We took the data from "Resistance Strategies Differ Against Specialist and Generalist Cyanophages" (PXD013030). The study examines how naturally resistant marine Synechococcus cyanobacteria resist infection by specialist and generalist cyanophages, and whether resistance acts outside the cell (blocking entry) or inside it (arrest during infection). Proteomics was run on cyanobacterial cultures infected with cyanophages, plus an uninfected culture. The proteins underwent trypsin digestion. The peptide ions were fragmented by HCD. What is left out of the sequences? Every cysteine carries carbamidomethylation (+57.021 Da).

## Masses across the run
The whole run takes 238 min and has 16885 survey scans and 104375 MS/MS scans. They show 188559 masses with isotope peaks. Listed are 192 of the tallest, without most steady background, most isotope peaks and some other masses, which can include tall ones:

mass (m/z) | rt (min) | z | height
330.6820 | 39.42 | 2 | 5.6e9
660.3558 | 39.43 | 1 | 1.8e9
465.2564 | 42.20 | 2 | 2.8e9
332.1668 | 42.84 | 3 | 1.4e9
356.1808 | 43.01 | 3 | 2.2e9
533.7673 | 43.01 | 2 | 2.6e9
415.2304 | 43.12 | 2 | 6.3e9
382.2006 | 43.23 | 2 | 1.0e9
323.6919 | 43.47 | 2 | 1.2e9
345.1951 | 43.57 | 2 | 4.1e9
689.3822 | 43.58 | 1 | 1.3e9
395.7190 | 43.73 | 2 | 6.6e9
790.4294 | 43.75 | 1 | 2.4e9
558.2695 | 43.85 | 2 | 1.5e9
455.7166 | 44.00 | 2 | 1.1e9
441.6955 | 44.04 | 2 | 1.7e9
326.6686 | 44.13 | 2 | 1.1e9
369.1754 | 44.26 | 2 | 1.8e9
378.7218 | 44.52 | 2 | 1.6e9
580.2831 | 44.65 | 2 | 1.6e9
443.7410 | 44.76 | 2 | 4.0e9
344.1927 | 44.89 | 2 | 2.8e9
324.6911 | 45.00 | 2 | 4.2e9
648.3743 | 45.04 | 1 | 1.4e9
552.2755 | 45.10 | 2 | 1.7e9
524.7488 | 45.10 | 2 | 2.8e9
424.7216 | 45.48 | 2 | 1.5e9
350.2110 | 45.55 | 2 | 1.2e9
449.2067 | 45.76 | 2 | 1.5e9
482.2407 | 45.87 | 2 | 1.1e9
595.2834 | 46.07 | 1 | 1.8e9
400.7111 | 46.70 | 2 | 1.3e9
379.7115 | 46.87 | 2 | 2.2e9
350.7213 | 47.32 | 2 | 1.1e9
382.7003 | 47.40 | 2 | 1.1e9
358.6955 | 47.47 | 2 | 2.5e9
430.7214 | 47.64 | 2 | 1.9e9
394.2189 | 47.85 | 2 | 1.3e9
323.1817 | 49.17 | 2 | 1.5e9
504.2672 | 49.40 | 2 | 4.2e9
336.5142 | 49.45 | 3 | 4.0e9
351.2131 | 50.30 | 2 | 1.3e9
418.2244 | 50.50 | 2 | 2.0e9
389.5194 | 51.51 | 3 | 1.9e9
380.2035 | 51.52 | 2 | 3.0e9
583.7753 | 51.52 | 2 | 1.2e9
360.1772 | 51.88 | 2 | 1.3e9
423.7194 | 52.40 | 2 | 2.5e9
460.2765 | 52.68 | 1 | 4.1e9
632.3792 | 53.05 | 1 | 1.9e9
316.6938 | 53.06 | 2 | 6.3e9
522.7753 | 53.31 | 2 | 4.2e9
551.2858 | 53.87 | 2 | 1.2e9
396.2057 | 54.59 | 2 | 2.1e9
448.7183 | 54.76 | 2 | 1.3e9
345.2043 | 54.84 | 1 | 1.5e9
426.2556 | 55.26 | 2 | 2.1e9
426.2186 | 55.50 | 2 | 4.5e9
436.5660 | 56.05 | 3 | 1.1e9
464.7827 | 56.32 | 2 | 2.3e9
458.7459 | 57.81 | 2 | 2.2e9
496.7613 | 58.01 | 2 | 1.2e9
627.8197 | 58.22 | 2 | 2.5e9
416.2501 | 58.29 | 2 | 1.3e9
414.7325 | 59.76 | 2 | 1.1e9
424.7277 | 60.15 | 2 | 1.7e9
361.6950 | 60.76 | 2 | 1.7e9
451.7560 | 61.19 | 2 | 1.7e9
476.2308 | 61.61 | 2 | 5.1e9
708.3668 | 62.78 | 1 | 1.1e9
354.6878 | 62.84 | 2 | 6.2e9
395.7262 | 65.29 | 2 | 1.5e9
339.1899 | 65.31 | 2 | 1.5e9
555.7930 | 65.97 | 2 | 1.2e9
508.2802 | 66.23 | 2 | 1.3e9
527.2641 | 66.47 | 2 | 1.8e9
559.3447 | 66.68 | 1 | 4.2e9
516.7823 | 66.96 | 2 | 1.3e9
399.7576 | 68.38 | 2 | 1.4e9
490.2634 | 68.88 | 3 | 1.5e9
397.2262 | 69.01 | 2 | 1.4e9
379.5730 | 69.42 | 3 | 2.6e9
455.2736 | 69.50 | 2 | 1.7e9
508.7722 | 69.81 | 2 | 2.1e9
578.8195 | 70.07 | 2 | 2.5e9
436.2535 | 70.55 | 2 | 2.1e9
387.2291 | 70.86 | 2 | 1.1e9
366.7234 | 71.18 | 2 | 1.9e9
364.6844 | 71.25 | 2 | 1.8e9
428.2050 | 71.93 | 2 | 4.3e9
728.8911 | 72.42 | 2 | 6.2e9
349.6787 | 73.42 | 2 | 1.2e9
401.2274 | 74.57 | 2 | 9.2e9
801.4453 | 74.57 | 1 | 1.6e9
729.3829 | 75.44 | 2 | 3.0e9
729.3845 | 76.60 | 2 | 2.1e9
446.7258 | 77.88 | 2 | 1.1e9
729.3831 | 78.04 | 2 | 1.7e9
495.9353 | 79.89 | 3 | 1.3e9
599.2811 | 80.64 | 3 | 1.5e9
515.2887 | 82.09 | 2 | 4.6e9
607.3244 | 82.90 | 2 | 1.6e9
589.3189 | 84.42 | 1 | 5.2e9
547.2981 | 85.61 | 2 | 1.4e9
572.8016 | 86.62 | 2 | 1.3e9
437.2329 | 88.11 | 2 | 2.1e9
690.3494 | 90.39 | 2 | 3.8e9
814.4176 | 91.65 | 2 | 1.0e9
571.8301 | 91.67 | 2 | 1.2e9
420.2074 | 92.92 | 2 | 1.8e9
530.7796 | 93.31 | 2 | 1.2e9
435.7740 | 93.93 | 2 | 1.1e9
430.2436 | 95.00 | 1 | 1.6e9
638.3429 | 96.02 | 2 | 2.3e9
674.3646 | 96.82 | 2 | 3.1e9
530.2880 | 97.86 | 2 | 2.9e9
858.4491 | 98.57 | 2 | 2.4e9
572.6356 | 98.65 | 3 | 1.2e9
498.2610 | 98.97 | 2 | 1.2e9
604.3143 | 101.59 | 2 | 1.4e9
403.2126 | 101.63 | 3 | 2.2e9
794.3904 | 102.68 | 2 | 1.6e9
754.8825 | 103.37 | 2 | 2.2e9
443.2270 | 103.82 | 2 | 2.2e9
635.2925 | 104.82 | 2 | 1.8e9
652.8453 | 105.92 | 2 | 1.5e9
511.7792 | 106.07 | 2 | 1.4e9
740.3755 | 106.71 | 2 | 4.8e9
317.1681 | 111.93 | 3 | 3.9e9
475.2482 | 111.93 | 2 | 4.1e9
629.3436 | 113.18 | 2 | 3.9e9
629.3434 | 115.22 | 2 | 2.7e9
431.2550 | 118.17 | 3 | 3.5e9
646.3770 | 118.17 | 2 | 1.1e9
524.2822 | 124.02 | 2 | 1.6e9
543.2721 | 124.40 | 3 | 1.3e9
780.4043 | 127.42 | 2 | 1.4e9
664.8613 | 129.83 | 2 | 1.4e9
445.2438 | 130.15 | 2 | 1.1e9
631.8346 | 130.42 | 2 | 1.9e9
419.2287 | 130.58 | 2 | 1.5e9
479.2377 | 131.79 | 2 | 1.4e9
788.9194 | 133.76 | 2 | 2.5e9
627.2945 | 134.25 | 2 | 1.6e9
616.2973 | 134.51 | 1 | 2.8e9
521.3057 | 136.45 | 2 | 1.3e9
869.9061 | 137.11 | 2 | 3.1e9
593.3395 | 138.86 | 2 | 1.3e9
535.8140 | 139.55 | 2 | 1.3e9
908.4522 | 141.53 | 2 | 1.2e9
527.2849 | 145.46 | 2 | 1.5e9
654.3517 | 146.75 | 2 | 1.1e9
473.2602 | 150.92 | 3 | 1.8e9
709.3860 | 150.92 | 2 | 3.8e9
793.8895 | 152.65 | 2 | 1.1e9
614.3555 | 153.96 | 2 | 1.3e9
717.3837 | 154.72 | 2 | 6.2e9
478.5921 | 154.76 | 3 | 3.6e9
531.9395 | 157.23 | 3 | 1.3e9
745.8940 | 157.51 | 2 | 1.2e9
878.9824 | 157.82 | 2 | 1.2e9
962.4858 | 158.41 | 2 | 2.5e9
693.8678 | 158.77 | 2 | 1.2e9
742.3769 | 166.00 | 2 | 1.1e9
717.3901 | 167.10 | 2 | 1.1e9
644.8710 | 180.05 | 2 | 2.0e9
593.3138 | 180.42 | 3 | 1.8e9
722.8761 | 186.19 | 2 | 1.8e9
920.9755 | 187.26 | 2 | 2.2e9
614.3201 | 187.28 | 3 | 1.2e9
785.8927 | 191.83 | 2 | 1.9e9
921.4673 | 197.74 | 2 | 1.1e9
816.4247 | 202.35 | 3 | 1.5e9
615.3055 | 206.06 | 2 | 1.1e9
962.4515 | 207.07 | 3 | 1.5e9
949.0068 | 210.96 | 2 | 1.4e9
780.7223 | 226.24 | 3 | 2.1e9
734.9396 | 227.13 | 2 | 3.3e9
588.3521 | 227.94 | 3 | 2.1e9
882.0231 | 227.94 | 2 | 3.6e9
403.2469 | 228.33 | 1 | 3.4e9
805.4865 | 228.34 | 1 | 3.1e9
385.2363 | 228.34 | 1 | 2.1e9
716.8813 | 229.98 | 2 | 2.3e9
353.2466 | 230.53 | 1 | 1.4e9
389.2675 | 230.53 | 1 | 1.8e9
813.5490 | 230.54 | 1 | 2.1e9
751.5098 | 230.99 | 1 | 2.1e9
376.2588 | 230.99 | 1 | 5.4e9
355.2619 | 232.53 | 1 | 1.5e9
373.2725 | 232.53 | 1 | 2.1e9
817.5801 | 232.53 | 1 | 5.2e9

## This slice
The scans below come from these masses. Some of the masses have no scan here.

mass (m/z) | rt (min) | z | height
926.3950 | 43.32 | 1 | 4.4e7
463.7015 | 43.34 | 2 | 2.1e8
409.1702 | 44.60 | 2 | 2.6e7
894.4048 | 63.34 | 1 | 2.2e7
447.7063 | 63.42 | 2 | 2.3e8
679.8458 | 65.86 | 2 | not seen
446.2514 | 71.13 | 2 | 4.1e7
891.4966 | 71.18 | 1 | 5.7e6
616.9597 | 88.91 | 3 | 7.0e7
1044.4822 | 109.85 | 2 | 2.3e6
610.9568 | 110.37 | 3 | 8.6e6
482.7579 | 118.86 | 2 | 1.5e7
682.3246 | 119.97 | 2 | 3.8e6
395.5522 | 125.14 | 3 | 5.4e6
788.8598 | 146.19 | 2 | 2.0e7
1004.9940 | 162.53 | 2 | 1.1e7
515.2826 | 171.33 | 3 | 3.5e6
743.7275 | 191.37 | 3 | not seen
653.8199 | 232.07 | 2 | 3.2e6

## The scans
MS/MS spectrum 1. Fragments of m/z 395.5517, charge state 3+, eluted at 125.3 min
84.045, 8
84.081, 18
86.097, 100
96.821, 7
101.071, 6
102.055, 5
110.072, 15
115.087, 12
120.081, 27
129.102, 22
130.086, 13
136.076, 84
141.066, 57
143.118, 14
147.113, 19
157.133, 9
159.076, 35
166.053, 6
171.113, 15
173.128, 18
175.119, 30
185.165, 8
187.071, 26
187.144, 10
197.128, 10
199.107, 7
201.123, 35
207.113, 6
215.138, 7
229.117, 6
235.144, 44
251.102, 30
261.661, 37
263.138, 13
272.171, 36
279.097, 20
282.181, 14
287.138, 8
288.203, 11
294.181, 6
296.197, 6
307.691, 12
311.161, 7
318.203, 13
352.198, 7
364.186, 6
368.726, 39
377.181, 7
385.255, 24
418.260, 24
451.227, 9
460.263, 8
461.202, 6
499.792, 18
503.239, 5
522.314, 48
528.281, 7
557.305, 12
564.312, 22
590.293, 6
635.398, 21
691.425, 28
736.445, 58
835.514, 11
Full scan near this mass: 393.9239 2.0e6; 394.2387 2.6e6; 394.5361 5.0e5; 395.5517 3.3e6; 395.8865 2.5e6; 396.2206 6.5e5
Annotation:
  175.119 y1 +R
  272.171 y2 +P
  385.255 y3 +I
  522.314 y4 +H
  261.661 y4^2+
  635.398 y5 +L
  318.203 y5^2+
  736.445 y6 +T
  368.726 y6^2+
  835.514 y7 +V
  418.260 y7^2+
  499.792 y8^2+ +Y
  557.305 y9^2+ +D
  187.071 b2 +AD
  159.076 a2
  173.128 internal VT-28
  187.144 internal TL-28
  197.128 internal TL-18
  201.123 internal VT
  215.138 internal TL
  235.144 internal YV-28
  251.102 internal DY-28
  263.138 internal YV
  279.097 internal DY
  352.198 internal TLH
  364.186 internal YVT
  86.097 immonium L/I
  110.072 immonium H
  136.076 immonium Y
Plausible peptides:
* ADYVTLHIPR 99%

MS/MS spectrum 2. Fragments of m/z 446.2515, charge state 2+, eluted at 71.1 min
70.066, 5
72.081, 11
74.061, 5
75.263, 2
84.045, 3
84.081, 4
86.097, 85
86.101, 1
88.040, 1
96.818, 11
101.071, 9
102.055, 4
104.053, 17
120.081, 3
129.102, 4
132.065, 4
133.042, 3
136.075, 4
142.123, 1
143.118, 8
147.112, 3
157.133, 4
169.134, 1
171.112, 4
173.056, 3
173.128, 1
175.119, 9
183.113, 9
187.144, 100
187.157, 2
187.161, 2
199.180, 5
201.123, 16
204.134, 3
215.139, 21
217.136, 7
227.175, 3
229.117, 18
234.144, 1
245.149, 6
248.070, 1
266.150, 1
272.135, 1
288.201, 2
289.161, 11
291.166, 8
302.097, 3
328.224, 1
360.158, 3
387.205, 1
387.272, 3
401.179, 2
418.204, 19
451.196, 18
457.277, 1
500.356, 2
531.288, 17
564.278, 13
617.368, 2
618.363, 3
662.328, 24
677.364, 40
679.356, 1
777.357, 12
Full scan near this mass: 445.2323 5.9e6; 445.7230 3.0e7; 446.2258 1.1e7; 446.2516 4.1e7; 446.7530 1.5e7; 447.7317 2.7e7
Annotation:
  147.112 y1 +K
  204.134 y2 +G
  291.166 y3 +S
  451.196 y4 +C
  564.278 y5 +I
  677.364 y6 +L
  215.139 b2 +TI
  328.224 b3 +L
  129.102 y1-18
  74.061 a1
  187.144 a2
  199.180 internal IL-28
  227.175 internal IL
  248.070 internal CS
  387.205 internal LIC
  84.081 immonium K-17
  86.097 immonium L/I
  133.042 immonium C(cam)
Plausible peptides:
* TILICSGK 99%
Probable co-eluting peptide: LDMIENR (2+), giving y1 175.119, b2 229.117, y2 289.161, b3 360.158, y3 418.204, y4 531.288, y5 662.328, y6 777.357

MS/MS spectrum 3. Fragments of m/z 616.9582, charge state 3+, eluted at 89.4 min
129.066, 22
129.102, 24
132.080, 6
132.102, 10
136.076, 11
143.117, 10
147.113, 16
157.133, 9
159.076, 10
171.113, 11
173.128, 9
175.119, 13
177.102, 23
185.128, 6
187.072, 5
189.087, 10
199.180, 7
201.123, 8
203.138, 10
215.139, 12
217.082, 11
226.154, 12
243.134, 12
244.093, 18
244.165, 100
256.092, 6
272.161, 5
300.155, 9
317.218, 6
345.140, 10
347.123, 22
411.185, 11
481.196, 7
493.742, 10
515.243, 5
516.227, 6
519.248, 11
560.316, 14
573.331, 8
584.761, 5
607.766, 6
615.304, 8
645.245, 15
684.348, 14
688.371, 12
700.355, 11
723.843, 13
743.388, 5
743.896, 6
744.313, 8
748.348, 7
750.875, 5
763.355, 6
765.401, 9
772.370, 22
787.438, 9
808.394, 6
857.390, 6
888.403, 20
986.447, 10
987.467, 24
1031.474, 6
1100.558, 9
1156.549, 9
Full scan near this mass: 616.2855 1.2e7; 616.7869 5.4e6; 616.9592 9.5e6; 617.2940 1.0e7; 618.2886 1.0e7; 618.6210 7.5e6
Annotation:
  175.119 y1 +R
  765.401 y6
  888.403 y17^2+
  159.076 b2 +AS
Plausible peptides:
* ASSSGGM[+15.9949]VGFANPDQHLR at M+2 40%
* something else 60%

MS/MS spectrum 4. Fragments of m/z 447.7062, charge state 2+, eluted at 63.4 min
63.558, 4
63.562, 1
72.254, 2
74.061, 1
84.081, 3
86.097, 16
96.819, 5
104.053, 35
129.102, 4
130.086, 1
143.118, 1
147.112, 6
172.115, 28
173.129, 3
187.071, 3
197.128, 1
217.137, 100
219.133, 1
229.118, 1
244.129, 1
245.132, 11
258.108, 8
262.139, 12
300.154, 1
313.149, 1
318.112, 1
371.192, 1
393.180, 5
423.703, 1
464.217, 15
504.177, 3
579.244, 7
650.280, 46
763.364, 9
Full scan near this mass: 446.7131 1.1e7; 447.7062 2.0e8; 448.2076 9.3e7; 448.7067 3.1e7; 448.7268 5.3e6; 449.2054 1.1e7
Annotation:
  147.112 y1 +K
  262.139 y2 +D
  393.180 y3 +M
  464.217 y4 +A
  579.244 y5 +D
  650.280 y6 +A
  763.364 y7 +I
  245.132 b2 +MI
  129.102 y1-18
  130.086 y1-17
  244.129 y2-18
  217.137 a2
  187.071 internal AD
  258.108 internal ADA
  300.154 internal IAD
  318.112 internal DAM
  371.192 internal IADA
  84.081 immonium K-17
  86.097 immonium L/I
  104.053 immonium M
Plausible peptides:
* MIADAMDK 99%

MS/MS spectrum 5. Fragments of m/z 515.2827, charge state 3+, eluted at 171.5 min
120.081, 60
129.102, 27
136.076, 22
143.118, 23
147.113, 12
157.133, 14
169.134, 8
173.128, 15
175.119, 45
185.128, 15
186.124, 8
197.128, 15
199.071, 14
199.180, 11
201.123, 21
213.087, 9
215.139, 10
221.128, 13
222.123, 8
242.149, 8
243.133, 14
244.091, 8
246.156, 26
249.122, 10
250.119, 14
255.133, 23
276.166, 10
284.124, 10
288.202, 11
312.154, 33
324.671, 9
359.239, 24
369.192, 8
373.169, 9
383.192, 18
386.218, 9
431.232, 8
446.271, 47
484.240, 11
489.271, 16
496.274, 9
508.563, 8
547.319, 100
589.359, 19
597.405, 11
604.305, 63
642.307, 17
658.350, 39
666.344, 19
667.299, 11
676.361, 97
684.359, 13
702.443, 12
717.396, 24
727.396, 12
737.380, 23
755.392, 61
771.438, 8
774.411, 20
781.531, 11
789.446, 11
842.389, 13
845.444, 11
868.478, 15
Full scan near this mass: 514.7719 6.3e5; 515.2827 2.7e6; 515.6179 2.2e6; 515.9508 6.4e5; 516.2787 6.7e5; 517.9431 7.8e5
Annotation:
  175.119 y1 +R
  246.156 y2 +A
  359.239 y3 +L
  446.271 y4 +S
  547.319 y5 +T
  676.361 y6 +E
  789.446 y7 +I
  496.274 b5
  684.359 b7 +TS
  755.392 b8 +A
  868.478 b9 +I
  658.350 y6-18
  771.438 y7-18
  386.218 y7-18^2+
  666.344 b7-18
  737.380 b8-18
  727.396 a8
  157.133 internal AI-28
  173.128 internal VT-28
  185.128 internal AI
  201.123 internal VT
  215.139 internal IE-28
  243.133 internal IE
  284.124 internal PGE
  383.192 internal PGEV
  484.240 internal PGEVT
Plausible peptides:
* LPGEVTSAIETSLAR 99%

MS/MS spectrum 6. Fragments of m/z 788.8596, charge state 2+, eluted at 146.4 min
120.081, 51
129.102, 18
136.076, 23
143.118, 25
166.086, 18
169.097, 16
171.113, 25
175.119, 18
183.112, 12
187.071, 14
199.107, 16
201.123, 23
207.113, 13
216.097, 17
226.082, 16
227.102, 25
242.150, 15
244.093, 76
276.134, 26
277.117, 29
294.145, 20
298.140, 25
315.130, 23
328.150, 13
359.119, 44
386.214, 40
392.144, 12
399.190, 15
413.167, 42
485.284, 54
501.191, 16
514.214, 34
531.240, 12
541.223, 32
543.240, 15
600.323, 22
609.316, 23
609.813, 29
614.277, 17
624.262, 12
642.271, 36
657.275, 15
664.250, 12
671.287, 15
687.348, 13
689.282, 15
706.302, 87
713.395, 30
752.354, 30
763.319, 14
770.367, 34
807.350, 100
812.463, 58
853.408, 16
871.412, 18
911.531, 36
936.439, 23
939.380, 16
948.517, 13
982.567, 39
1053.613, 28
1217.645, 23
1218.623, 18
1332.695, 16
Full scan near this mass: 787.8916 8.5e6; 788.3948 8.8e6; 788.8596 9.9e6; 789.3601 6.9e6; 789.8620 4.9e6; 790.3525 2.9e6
Annotation:
  166.086 y1 +F
  294.145 y2 +Q
  706.302 y6
  807.350 y7 +T
  171.113 b2 +GI
  242.150 b3 +A
  543.240 b6 +DDA
  614.277 b7 +A
  770.367 b9 +GV
  871.412 b10 +T
  276.134 y2-18
  277.117 y2-17
  392.144 y3-17
  689.282 y6-17
  752.354 b9-18
  853.408 b10-18
  143.118 a2
  298.140 internal PEA
  315.130 internal ADQ
  328.150 internal TPE
  413.167 internal PEAD
  541.223 internal PEADQ
  120.081 immonium F
Plausible peptides:
* GIADDAAGVTPEADQF 99%
Probable co-eluting peptide: NEDYAAVVIDVPNR (2+), giving y1 175.119, b2 244.093, b3 359.119, y3 386.214, y4 485.284, y6 713.395, b7 763.319, y7 812.463, y8 911.531, y9 982.567

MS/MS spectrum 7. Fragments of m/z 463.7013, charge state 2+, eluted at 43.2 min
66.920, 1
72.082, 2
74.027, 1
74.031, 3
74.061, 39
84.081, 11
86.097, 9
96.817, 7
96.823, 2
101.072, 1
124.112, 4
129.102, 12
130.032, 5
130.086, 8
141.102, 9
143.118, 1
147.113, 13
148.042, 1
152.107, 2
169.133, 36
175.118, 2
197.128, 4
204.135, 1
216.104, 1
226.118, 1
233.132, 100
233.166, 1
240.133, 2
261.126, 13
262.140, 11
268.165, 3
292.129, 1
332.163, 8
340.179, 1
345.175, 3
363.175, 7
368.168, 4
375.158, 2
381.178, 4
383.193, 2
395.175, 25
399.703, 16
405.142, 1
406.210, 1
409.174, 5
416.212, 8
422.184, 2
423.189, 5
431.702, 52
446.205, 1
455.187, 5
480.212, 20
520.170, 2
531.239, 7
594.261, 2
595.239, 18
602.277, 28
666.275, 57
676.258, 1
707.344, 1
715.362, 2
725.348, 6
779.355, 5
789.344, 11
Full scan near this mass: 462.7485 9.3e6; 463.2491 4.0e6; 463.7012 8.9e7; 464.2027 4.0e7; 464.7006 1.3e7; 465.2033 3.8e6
Annotation:
  147.113 y1 +K
  262.140 y2 +D
  409.174 y3 +M[+15.9949]
  480.212 y4 +A
  595.239 y5 +D
  666.275 y6 +A
  779.355 y7 +I
  261.126 b2 +M[+15.9949]I
  332.163 b3 +A
  129.102 y1-18
  130.086 y1-17
  345.175 y3-64
  416.212 y4-64
  531.239 y5-64
  602.277 y6-64
  715.362 y7-64
  381.178 y7-18^2+
  197.128 b2-64
  268.165 b3-64
  383.193 b4-64
  233.132 a2
  431.702 precursor-64^2+
  455.187 precursor-17^2+
  405.142 internal ADAM[+15.9949]
  84.081 immonium K-17
  86.097 immonium L/I
Plausible peptides:
* M[+15.9949]IADAM[+15.9949]DK 99%

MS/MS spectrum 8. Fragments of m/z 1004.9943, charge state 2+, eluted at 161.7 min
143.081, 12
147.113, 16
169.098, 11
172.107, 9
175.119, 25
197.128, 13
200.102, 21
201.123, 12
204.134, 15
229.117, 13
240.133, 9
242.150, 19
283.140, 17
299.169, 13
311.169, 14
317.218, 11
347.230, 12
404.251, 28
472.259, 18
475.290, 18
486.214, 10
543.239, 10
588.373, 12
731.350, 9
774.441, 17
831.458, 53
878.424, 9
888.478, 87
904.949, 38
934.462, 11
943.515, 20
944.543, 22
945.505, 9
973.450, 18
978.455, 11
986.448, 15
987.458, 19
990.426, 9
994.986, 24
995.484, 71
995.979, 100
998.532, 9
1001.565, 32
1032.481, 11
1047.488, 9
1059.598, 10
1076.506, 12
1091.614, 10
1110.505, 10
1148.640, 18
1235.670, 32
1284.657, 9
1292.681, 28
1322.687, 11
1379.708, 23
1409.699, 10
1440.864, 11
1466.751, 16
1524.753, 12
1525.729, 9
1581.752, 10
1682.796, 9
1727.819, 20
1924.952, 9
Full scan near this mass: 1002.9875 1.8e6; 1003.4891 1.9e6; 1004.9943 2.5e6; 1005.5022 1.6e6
Annotation: no assignments
Plausible peptides: unidentified

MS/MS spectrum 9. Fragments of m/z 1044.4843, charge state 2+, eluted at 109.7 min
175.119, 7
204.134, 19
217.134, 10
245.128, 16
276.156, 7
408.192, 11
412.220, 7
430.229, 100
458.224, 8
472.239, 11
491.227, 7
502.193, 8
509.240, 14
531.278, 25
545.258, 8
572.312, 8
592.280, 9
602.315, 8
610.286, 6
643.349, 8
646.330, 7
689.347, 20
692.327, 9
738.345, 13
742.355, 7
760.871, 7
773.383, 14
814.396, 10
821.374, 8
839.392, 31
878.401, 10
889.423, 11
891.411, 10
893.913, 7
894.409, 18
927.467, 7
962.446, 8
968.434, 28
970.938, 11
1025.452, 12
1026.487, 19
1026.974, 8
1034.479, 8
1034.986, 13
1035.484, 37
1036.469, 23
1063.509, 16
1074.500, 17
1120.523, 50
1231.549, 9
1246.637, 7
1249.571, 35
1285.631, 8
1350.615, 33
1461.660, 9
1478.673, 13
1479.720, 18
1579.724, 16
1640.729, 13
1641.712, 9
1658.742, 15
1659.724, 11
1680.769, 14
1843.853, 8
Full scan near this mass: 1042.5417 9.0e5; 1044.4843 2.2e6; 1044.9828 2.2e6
Annotation: no assignments
Plausible peptides: not identified

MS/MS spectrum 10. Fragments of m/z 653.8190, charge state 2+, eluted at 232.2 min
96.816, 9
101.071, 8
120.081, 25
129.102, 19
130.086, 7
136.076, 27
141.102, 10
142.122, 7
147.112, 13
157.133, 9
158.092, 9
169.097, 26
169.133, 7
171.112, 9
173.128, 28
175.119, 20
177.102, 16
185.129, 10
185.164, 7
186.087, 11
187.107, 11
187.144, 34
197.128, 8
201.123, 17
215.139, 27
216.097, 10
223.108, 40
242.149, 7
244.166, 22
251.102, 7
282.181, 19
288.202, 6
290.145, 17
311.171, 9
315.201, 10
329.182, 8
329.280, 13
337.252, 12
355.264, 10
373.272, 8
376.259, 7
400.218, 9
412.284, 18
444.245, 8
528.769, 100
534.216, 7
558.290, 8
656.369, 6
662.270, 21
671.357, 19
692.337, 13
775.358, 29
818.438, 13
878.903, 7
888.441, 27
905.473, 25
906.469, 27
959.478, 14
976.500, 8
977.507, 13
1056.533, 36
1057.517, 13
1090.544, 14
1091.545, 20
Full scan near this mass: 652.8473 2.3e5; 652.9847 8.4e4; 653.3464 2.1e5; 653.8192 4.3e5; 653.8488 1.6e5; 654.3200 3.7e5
Annotation:
  175.119 y1 +R
  290.145 y2 +D
  534.216 y4 +ED
  662.270 y5 +Q
  775.358 y6 +L
  888.441 y7 +L
  959.478 y8 +A
  1056.533 y9 +P
  528.769 y9^2+
  251.102 b2 +SY
  158.092 y1-17
  223.108 a2
  282.181 internal PAL
  101.071 immonium Q
  136.076 immonium Y
Plausible peptides:
* SYPALLQEDDR 99%

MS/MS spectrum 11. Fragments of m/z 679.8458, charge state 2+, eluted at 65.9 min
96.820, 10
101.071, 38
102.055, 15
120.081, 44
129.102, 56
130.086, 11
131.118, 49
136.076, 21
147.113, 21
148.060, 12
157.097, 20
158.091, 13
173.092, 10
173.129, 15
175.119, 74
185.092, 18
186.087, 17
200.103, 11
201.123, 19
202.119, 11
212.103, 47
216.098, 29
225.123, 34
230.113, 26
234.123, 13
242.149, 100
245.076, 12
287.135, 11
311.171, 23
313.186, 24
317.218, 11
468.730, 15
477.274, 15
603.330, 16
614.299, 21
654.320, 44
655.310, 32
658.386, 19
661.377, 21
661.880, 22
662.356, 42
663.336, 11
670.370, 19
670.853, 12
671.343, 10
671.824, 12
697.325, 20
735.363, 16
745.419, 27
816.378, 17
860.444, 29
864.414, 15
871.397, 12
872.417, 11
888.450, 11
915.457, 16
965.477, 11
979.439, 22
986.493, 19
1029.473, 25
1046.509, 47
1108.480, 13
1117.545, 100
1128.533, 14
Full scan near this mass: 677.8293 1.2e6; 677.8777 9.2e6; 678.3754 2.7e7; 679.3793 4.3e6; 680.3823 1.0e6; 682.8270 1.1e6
Annotation:
  147.113 y1 +K
  317.218 y3 +AV
  658.386 y8
  745.419 y9 +S
  860.444 y10 +D
  1046.509 y12 +GE
  1117.545 y13 +A
  242.149 b2 +LQ
  313.186 b3 +A
  129.102 y1-18
  130.086 y1-17
  1029.473 y12-17
  614.299 y14-18^2+
  225.123 b2-17
  200.103 internal GAA
  216.098 internal SGA
  287.135 internal SGAA
  101.071 immonium Q
  102.055 immonium E
Plausible peptides:
* LQAGEDSGAAAAAVK 95%

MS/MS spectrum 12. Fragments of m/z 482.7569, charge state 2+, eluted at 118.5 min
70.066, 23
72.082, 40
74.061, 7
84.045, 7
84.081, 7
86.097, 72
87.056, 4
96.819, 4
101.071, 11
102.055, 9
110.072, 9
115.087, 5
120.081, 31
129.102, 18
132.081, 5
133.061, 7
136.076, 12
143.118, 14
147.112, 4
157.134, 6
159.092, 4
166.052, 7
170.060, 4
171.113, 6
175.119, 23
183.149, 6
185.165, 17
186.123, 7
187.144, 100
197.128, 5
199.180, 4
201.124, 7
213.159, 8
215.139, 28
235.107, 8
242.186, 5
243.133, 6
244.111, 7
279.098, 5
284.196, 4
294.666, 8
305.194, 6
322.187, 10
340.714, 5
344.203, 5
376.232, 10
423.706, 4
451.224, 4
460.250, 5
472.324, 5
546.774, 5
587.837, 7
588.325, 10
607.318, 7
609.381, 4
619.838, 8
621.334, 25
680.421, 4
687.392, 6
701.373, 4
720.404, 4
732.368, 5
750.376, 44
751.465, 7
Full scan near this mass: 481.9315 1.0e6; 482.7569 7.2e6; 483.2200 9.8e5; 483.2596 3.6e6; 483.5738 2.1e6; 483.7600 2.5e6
Annotation:
  175.119 y1 +R
  322.187 y2 +F
  451.224 y3 +E
  621.334 y5 +GI
  750.376 y6 +E
  215.139 b2 +TL
  732.368 y6-18
  197.128 b2-18
  74.061 a1
  187.144 a2
  143.118 internal GI-28
  171.113 internal GI
  243.133 internal LE
  84.045 immonium E-18
  86.097 immonium L/I
  102.055 immonium E
  120.081 immonium F
Plausible peptides:
* TLEGIEFR 99%

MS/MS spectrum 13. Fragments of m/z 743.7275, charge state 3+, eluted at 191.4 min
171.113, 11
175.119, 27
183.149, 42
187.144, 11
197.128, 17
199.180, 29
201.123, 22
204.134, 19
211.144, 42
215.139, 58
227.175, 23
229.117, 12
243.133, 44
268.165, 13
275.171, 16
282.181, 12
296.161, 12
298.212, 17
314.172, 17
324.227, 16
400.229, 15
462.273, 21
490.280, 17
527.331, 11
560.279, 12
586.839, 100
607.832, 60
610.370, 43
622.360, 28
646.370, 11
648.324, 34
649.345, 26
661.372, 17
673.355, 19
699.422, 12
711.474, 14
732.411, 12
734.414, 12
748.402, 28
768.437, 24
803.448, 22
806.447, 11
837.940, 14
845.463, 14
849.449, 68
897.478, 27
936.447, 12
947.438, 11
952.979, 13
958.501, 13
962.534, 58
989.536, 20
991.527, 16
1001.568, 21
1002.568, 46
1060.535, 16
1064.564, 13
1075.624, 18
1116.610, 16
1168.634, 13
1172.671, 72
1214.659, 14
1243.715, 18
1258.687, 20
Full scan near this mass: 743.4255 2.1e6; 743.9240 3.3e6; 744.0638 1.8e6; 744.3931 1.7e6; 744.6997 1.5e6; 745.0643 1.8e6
Annotation:
  175.119 y1 +R
  400.229 y3 +PQ
  610.370 y5 +PL
  768.437 y7 +SA
  897.478 y8 +E
  648.324 b5
Plausible peptides:
* HPNLWPPFTQIESAPLPQR at M+1 70%
* something else 30%

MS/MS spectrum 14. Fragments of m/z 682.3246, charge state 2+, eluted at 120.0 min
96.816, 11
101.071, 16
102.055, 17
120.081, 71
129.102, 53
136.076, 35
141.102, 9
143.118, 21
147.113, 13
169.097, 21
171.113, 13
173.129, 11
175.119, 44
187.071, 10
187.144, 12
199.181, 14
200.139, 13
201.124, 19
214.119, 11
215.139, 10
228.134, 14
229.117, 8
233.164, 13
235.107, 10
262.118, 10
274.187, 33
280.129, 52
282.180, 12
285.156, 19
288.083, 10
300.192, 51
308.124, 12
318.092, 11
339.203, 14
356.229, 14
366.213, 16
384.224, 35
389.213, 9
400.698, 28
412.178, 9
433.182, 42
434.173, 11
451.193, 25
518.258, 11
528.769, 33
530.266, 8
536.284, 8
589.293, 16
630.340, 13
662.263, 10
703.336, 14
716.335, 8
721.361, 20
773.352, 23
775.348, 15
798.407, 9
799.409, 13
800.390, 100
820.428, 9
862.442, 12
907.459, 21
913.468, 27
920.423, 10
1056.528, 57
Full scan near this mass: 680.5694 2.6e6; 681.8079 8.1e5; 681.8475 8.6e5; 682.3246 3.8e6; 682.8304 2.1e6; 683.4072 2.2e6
Annotation: no assignments
Plausible peptides: no confident match

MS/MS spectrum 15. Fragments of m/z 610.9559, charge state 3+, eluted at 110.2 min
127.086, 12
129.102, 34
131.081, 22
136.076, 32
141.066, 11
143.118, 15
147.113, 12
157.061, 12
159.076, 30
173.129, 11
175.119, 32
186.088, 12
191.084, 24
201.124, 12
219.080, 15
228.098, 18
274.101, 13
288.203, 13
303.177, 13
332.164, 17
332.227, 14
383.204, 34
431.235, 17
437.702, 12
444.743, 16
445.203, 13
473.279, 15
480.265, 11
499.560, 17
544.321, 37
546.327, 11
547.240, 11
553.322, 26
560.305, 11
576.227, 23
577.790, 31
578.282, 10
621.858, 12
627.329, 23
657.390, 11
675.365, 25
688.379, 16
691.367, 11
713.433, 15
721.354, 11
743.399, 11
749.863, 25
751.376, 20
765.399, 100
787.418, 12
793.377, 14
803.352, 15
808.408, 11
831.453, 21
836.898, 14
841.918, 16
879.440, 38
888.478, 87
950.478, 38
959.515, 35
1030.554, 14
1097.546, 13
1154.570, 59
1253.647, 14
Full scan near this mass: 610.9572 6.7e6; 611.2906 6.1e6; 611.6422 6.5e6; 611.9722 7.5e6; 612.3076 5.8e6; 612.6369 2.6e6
Annotation:
  175.119 y1 +R
  288.203 y2 +L
  553.322 y4 +QH
  765.399 y6 +PD
  383.204 y6^2+
  879.440 y7 +N
  950.478 y8 +A
  1097.546 y9 +F
  1154.570 y10 +G
  577.790 y10^2+
  1253.647 y11 +V
  627.329 y11^2+
  721.354 y13^2+ +GM
  749.863 y14^2+ +G
  793.377 y15^2+ +S
  836.898 y16^2+ +S
  159.076 b2 +AS
  141.066 b2-18
  228.098 b3-18
  131.081 a2
  186.088 internal AN
Plausible peptides:
* ASSSGGMVGFANPDQHLR 99%
Probable co-eluting peptide: M[+15.9949]AIDEINAAGGVEVDGKK (3+), giving y1 147.113, b2 219.080, b3 332.164, y3 332.227, y5 546.327, y6 675.365, y8 831.453, y9 888.478, y10 959.515, y11 1030.554

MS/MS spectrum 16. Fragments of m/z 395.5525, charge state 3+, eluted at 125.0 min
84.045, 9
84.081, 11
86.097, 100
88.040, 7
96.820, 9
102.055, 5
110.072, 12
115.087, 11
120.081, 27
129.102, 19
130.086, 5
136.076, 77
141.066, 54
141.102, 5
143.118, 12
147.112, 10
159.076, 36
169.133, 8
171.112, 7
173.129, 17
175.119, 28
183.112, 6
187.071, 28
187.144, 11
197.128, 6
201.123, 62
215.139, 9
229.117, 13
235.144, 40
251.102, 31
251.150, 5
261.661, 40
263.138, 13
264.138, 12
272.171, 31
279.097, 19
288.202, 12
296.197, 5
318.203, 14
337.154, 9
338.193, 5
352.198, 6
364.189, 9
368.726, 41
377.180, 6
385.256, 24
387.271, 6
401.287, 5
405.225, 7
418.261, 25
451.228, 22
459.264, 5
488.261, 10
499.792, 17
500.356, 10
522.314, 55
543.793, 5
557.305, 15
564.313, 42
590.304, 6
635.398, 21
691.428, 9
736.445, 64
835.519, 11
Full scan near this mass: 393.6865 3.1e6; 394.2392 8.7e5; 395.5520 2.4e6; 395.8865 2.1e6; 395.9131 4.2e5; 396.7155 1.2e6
The same precursor as scan 1 and at about the same time. Recurring here: scan 1's y5, y5^2+, y6, y6^2+, y7, y7^2+, y8^2+ and y9^2+.
Annotation:
  175.119 y1 +R
  272.171 y2 +P
  385.256 y3 +I
  522.314 y4 +H
  261.661 y4^2+
  635.398 y5 +L
  318.203 y5^2+
  736.445 y6 +T
  368.726 y6^2+
  835.519 y7 +V
  418.261 y7^2+
  499.792 y8^2+ +Y
  557.305 y9^2+ +D
  187.071 b2 +AD
  159.076 a2
  173.129 internal VT-28
  183.112 internal VT-18
  187.144 internal TL-28
  197.128 internal TL-18
  201.123 internal VT
  215.139 internal TL
  235.144 internal YV-28
  251.102 internal DY-28
  251.150 internal LH
  263.138 internal YV
  279.097 internal DY
  352.198 internal TLH
  364.189 internal YVT
  86.097 immonium L/I
  88.040 immonium D
  110.072 immonium H
  136.076 immonium Y
Plausible peptides:
* ADYVTLHIPR 99%

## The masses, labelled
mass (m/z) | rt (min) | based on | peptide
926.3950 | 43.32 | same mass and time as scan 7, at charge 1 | M[+15.9949]IADAM[+15.9949]DK
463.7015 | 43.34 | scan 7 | M[+15.9949]IADAM[+15.9949]DK
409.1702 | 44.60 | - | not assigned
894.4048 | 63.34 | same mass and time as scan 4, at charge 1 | MIADAMDK
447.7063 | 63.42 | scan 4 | MIADAMDK
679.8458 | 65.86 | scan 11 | LQAGEDSGAAAAAVK
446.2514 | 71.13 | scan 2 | TILICSGK
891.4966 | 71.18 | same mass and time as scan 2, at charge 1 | TILICSGK
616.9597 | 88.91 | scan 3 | ASSSGGM[+15.9949]VGFANPDQHLR at M+2 (only a guess)
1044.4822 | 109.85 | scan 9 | not assigned
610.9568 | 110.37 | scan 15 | ASSSGGMVGFANPDQHLR
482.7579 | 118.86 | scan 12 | TLEGIEFR
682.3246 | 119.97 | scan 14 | not assigned
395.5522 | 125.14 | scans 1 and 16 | ADYVTLHIPR
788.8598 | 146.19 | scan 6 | GIADDAAGVTPEADQF
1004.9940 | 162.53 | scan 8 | not assigned
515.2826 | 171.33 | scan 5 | LPGEVTSAIETSLAR
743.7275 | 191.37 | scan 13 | HPNLWPPFTQIESAPLPQR at M+1 (uncertain)
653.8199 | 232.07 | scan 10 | SYPALLQEDDR